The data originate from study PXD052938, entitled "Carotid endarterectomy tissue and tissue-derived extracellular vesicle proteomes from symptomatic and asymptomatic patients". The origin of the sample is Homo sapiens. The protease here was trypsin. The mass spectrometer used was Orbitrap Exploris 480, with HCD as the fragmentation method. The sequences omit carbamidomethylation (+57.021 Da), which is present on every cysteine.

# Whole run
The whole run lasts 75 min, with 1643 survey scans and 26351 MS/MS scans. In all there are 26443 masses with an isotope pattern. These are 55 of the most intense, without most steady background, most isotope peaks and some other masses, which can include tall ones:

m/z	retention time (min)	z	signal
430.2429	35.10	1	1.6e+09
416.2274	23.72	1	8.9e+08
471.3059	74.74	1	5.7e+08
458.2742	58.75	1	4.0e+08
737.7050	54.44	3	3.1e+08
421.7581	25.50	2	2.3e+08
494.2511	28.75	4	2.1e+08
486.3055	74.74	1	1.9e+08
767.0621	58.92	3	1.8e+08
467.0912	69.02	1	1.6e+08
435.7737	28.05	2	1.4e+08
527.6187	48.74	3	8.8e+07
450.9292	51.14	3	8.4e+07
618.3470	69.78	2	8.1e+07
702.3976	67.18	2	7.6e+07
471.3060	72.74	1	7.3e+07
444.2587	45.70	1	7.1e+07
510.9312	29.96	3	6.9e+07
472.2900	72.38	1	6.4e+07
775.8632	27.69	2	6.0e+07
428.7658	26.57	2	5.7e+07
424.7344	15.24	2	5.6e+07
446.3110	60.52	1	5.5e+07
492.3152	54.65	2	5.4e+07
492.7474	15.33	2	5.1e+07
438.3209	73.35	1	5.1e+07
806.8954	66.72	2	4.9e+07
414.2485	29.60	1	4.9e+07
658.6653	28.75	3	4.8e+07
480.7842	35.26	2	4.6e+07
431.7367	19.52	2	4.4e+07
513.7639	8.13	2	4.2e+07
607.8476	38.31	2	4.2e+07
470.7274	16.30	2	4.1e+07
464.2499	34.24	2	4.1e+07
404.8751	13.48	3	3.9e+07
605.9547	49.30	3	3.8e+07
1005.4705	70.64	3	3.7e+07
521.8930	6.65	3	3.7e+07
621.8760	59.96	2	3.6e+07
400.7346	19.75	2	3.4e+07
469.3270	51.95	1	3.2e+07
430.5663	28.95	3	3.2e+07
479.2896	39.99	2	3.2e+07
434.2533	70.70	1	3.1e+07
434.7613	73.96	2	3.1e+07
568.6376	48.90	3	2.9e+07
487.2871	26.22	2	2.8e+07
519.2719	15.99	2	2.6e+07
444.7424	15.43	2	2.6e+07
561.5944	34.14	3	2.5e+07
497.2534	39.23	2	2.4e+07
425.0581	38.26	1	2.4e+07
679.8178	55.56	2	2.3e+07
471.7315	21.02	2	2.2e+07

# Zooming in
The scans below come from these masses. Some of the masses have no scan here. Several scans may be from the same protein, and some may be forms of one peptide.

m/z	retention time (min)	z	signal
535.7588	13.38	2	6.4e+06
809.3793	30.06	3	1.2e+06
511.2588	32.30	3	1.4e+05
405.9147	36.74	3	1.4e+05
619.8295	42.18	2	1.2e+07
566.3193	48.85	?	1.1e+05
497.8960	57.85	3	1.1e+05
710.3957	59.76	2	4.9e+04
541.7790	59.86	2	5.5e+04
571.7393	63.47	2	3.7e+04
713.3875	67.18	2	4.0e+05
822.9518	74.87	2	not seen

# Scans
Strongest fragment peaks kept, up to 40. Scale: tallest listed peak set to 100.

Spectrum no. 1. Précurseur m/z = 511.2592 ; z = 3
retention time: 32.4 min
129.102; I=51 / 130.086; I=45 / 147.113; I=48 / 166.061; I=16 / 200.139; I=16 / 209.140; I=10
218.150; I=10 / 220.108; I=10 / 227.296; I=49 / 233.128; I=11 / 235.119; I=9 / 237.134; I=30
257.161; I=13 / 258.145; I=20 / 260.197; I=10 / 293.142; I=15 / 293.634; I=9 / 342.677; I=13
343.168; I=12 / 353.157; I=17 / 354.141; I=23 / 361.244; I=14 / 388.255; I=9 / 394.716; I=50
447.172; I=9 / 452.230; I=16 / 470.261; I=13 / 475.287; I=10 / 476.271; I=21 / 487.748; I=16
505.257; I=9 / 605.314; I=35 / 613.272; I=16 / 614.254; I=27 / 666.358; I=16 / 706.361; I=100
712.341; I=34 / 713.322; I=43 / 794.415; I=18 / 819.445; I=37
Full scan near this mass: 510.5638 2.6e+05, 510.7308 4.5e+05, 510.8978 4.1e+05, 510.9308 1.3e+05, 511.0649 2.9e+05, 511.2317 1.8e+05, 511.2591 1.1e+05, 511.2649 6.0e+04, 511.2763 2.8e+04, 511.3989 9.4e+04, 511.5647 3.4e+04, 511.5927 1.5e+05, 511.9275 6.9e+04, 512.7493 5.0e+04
Proposed sequence: SQ[Deamidated]HPYVLTEDTLK (90%)
Identified fragments: y6 at 706.361; y1-H2O at 129.102; y1 at 147.113; y1-NH3 at 130.086; b6 at 713.322; y7 at 819.445; y5 at 605.314; b5 at 614.254; b3 at 354.141; y4 at 476.271; y3 at 361.244; y2 at 260.197; int(TEDT) at 447.172; prec-H2O+++ at 505.257; int(HP) at 235.119

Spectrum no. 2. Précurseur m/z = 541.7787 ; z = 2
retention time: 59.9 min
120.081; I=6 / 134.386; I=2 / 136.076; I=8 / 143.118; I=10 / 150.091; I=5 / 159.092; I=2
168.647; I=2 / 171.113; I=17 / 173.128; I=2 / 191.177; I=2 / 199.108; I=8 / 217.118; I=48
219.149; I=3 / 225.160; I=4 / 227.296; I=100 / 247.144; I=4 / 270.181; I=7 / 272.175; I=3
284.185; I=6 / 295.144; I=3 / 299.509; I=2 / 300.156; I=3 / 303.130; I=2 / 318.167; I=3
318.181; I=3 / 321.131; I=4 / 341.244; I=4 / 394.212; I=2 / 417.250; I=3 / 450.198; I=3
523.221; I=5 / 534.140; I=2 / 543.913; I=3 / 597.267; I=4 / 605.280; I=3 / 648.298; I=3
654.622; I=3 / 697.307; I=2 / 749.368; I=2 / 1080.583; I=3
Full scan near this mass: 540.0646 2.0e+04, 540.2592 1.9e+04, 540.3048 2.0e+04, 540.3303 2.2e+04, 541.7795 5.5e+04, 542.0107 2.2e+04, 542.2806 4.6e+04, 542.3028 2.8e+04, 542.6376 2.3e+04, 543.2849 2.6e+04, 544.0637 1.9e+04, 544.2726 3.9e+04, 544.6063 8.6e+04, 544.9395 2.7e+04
Proposed sequence: VAVFFSNTPT (99%)
Identified fragments: y2 at 217.118; b2 at 171.113; a2 at 143.118; y2-H2O at 199.108; b3 at 270.181; Imm-F at 120.081; int(AVF) at 318.181; int(FSNT) at 450.198; y3-H2O at 300.156; y6-H2O at 648.298; y3 at 318.167; b4 at 417.250; int(VFF) at 394.212; int(SNT) at 303.130

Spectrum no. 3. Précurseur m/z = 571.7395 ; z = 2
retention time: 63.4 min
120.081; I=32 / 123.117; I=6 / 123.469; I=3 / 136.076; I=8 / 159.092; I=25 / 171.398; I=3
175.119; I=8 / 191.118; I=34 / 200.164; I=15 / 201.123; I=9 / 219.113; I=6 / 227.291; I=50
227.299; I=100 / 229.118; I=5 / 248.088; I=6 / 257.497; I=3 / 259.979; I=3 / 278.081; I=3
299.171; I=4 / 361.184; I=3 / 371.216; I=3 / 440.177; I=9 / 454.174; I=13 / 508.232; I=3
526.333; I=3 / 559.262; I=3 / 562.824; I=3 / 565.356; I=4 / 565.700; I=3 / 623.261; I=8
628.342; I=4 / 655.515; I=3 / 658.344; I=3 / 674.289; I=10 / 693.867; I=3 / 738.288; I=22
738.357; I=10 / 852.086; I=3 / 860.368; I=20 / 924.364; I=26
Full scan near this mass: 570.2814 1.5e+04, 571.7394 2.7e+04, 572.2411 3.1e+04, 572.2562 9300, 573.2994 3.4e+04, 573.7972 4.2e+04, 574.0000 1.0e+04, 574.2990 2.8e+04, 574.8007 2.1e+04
Proposed sequence: AFWDDWM[Oxidation]R (99%)
Identified fragments: a2 at 191.118; Imm-F at 120.081; y6 at 924.364; Imm-W at 159.092; y5 at 738.288; y6-CH4SO at 860.368; y6-NH3++ at 454.174; y5-CH4SO at 674.289; y1 at 175.119; y4 at 623.261; b2 at 219.113; y4-CH4SO at 559.262; y3 at 508.232

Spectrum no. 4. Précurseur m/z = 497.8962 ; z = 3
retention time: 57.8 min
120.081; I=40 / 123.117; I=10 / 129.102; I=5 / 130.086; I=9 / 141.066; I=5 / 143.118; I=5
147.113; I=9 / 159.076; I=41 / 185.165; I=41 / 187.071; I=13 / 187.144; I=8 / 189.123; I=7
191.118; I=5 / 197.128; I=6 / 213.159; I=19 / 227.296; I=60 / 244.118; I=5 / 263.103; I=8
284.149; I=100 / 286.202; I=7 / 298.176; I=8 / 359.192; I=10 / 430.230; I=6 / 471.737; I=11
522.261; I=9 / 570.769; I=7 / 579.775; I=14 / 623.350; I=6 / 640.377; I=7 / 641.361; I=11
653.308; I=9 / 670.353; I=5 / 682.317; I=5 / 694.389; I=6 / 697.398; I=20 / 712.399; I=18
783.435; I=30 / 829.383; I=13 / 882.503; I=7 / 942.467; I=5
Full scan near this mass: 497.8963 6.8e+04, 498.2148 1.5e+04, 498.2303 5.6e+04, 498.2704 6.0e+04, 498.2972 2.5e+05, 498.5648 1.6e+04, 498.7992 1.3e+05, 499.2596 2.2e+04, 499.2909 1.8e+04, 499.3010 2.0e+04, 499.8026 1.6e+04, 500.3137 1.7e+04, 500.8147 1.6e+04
Proposed sequence: DAFDTLFDHAPDK (99%)
Identified fragments: y5++ at 284.149; a2 at 159.076; Imm-F at 120.081; y10++ at 579.775; y7 at 829.383; b2 at 187.071; y8++ at 471.737; y3 at 359.192; y11++ at 653.308; y9++ at 522.261; y1-NH3 at 130.086; y1 at 147.113; int(FD) at 263.103; y10-H2O++ at 570.769; y4 at 430.230; y6 at 682.317; y1-H2O at 129.102; y8 at 942.467

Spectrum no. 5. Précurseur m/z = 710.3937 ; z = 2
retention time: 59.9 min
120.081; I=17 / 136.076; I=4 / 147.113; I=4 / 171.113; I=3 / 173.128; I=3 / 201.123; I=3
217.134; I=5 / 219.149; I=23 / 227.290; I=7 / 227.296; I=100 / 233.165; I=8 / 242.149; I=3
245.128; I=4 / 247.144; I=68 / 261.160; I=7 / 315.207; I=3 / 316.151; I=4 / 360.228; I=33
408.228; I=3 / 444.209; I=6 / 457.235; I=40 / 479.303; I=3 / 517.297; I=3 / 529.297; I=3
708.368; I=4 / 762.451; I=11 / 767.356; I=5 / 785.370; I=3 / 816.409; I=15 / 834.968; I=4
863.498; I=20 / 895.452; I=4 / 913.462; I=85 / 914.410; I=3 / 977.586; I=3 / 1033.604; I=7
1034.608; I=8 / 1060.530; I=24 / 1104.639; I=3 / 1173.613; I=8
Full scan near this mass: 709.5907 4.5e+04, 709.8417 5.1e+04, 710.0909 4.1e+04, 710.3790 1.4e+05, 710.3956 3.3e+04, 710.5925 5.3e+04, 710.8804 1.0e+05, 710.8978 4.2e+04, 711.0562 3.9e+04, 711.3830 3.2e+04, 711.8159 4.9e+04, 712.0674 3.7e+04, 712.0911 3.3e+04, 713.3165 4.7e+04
Proposed sequence: LSDAGITP[Oxidation]LFLTR (35%)
Identified fragments: y7 at 863.498; Imm-F at 120.081; y6 at 762.451; y9 13C at 1034.608; y9 at 1033.604; b5 at 444.209; b3 at 316.151; a2 at 173.128; b2 at 201.123; y10 at 1104.639

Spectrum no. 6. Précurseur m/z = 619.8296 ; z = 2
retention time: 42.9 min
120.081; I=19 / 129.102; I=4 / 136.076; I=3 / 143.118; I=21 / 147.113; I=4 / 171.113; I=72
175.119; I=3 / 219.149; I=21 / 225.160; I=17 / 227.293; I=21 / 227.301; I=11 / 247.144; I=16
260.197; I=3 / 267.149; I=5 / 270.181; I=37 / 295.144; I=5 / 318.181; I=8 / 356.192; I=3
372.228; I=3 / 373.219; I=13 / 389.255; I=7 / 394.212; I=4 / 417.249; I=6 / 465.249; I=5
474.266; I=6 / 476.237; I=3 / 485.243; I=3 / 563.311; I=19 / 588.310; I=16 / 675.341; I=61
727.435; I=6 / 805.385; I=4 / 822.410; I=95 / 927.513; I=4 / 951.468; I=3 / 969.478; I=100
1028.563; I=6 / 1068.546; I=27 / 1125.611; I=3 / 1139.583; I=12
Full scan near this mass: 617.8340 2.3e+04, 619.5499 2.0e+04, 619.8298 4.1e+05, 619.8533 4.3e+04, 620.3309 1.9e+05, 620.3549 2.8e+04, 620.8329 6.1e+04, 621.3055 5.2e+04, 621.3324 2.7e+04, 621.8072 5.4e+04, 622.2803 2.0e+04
Relative to scan 2, this peptide measures about 156.10 Da heavier. Shared peaks include scan 2's b2, b3 and b4. Moved by the same mass: that scan's y2 to 373.219 (y3 here), y3 to 474.266 (y4 here).
Proposed sequence: VAVFFSNTPTR (99%)
Identified fragments: y8 at 969.478; y7 at 822.410; b2 at 171.113; y6 at 675.341; b3 at 270.181; y9 at 1068.546; int(VF-CO) at 219.149; a2 at 143.118; Imm-F at 120.081; y5 at 588.310; int(VF) at 247.144; y3 at 373.219; y10 at 1139.583; int(AVF) at 318.181; a4 at 389.255; b4 at 417.249; y4 at 474.266; int(FF-CO) at 267.149; int(FF) at 295.144; int(AVFF) at 465.249; y7-NH3 at 805.385; int(VFF) at 394.212; y8-H2O++ at 476.237; y8-H2O at 951.468; y8++ at 485.243; y3-NH3 at 356.192; y1 at 175.119

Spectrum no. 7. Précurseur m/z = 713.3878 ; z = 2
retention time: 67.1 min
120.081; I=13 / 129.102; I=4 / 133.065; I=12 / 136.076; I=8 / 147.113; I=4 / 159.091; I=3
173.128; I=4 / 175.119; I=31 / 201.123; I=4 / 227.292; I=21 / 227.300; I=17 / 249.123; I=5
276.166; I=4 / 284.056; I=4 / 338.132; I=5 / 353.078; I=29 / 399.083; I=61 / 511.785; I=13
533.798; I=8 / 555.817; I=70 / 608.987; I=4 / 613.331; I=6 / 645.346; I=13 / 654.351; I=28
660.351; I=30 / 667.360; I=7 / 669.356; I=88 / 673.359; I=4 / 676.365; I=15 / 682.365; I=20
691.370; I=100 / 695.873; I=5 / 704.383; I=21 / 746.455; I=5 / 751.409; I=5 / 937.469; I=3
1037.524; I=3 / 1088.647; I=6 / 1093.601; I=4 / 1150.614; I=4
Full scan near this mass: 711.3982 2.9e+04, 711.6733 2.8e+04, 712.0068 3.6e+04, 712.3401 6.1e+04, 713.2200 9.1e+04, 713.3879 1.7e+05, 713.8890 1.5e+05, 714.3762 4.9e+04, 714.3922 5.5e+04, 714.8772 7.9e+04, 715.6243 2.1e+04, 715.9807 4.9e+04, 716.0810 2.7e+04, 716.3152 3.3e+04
Proposed sequence: LSDAGITPLFLTR, carrying a sodium ion in place of a proton (+21.982 Da) at an undetermined site (55%)
Identified fragments: y1 at 175.119; prec-H2O++ at 704.383; Imm-F at 120.081; y10 at 1088.647; y11++ at 613.331; y6 at 746.455; b3 at 338.132; a2 at 173.128; b11 at 1150.614; b2 at 201.123; y2 at 276.166; b10 at 1037.524

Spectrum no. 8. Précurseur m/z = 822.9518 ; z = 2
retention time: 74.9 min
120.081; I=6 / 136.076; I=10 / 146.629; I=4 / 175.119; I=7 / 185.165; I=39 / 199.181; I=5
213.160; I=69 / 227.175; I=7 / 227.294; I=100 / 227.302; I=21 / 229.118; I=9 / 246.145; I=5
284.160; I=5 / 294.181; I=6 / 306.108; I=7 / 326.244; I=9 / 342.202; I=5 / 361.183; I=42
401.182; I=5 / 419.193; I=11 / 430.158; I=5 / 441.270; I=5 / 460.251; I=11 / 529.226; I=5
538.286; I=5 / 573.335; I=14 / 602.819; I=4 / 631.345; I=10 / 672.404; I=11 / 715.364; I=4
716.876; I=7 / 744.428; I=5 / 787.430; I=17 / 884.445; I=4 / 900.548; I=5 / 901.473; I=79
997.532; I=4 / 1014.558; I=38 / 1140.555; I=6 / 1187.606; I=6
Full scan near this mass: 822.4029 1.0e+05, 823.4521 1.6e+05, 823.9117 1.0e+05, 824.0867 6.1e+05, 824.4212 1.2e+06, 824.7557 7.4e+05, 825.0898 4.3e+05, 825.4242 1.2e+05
Proposed sequence: VLIDW[Trp->Kynurenin]INDVLVGER (90%)
Identified fragments: y8 at 901.473; b2 at 213.160; y3 at 361.183; a2 at 185.165; y9 at 1014.558; y7 at 787.430; y5 at 573.335; y6 at 672.404; int(IDW[Trp->Kynurenin]) at 419.193; y4 at 460.251; b5 at 631.345; int(ID) at 229.118; b3 at 326.244; y12++ at 716.876; y1 at 175.119; int(LI) at 227.175; int(DW[Trp->Kynurenin]) at 306.108; y10-NH3 at 1187.606; int(LID) at 342.202; b6 at 744.428; b4 at 441.270; int(LI-CO) at 199.181; y10++ at 602.819; y9-NH3 at 997.532; y8-NH3 at 884.445

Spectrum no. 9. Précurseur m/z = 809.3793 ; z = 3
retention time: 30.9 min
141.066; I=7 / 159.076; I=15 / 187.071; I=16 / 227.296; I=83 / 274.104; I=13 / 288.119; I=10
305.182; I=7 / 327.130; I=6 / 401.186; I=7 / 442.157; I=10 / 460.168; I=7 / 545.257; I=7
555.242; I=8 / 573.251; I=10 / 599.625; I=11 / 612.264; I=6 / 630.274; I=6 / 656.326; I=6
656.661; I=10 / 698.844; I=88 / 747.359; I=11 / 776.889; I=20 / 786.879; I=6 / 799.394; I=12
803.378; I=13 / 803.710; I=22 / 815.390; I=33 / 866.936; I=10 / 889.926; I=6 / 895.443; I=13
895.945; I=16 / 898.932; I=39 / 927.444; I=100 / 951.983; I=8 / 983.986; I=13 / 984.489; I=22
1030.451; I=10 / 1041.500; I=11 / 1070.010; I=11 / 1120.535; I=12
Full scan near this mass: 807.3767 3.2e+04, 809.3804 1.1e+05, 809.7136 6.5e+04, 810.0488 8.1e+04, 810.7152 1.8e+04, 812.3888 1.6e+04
Proposed sequence: GETGDLGPM[Oxidation]GVP[Oxidation]GRDGVPGGPGETGK (10%); GETGDLGPM[Oxidation]GVPGRDGVP[Oxidation]GGPGETGK (10%); GETGDLGPM[Oxidation]GVPGRDGVPGGP[Oxidation]GETGK (10%)
The peaks do not settle the modification site.
Identified fragments (top candidate): y20++ at 927.444; y15++ at 698.844; y19++ at 898.932; prec-NH3+++ at 803.710; y21++ 13C at 984.489; y17++ at 776.889; b2 at 187.071; y20-CH4SO++ 13C at 895.945; a2 at 159.076; int(TGD) at 274.104; y21++ at 983.986; prec-H2O+++ at 803.378; y20-CH4SO++ at 895.443; y24++ at 1120.535; y9 at 799.394; y23++ at 1070.010; y24+++ at 747.359; y22++ at 1041.500; b6 at 573.251; y19-CH4SO++ at 866.936; b11 at 1030.451; b5-H2O at 442.157; b3 at 288.119; b6-H2O at 555.242; y21-CH4SO++ at 951.983; int(PM[Oxidation]GV) at 401.186; a6 at 545.257; b5 at 460.168; y3 at 305.182; b7-H2O at 612.264; b7 at 630.274; b4-H2O at 327.130; y19-H2O++ at 889.926

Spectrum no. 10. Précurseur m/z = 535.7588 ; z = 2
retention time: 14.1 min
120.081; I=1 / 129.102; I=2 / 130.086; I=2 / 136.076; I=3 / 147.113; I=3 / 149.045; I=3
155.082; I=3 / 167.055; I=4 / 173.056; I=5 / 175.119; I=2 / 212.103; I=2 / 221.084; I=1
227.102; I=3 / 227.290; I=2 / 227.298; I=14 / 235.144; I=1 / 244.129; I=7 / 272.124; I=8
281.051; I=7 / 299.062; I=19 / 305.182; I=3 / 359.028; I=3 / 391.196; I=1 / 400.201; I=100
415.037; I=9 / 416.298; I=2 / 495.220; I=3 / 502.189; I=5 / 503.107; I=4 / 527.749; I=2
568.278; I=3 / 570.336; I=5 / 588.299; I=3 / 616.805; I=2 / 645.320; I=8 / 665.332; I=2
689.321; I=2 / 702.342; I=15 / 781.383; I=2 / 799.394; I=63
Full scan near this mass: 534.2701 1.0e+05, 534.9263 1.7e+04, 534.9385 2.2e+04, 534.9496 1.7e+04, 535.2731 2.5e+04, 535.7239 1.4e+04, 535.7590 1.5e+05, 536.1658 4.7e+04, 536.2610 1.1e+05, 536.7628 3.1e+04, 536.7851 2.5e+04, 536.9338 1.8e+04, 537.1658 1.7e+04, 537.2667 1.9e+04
Proposed sequence: DGVPGGPGETGK (99%)
Identified fragments: y9++ at 400.201; y9 at 799.394; y8 at 702.342; b3 at 272.124; y7 at 645.320; a3 at 244.129; b2 at 173.056; int(PG) at 155.082; y1 at 147.113; y6 at 588.299; y3 at 305.182; int(PGGPGE) at 495.220; int(PGG) at 212.103; y9-H2O at 781.383; y1-H2O at 129.102; y1-NH3 at 130.086; y9-H2O++ at 391.196

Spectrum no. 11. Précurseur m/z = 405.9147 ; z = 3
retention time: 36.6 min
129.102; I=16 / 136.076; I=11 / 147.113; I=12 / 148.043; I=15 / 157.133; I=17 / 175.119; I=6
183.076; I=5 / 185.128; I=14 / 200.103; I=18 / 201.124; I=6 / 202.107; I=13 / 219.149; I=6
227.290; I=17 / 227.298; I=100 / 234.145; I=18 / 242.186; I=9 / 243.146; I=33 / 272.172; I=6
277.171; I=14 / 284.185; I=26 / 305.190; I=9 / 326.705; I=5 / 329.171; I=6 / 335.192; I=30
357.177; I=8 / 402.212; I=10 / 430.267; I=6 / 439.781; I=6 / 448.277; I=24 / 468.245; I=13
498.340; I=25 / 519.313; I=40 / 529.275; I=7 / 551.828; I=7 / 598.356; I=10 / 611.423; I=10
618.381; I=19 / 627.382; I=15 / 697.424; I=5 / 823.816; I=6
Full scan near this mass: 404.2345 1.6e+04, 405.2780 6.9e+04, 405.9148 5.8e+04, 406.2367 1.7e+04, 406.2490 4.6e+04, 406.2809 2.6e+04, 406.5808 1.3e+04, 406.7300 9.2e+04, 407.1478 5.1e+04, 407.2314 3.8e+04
Proposed sequence: IKN[Deamidated]LQVALTSK (50%); IKNLQ[Deamidated]VALTSK (45%)
The peaks do not settle the modification site.
Identified fragments (top candidate): y5 at 519.313; y3 at 335.192; y4 at 448.277; y6 at 618.381; y2 at 234.145; y1-H2O at 129.102; y1 at 147.113; b5 at 598.356; b2 at 242.186; int(N[Deamidated]LQ) at 357.177; y10++ at 551.828; y8++ at 430.267; b6 at 697.424

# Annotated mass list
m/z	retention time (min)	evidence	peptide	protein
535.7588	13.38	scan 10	DGVPGGPGETGK	COL6A3
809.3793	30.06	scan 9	GETGDLGPM[Oxidation]GVP[Oxidation]GRDGVPGGPGETGK (only a guess)	COL6A3, if the peptide is right
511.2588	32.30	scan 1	SQ[Deamidated]HPYVLTEDTLK	COL6A3
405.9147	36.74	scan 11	IKN[Deamidated]LQVALTSK (site uncertain)	COL6A3
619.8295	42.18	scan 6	VAVFFSNTPTR	COL6A3
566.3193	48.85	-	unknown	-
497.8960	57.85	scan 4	DAFDTLFDHAPDK	PARVA (or a close relative)
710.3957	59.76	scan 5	LSDAGITP[Oxidation]LFLTR (only a guess)	COL6A3, if the peptide is right
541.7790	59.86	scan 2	VAVFFSNTPT	COL6A3
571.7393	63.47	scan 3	AFWDDWM[Oxidation]R	MGAT1
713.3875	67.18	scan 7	LSDAGITPLFLTR with a sodium ion in place of a proton (+21.982 Da) (unlocalised) (uncertain)	COL6A3, if the peptide is right
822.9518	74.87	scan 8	VLIDW[Trp->Kynurenin]INDVLVGER	PARVA

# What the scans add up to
- Scans 1, 2, 6, 10 and 11: 5 peptides of Collagen alpha-3(VI) chain (COL6A3, P12111). These scans cover residues 1919-1931, 2185-2196, 2473-2483 and 2511-2521 of its 3177 residues. Scans 5, 7 and 9 may belong here too.
- Scans 4 and 8: 2 peptides of Alpha-parvin (PARVA, Q9NVD7). These scans cover residues 100-113 and 248-260 of its 372 residues. 1 of the peptides could also come from a close relative.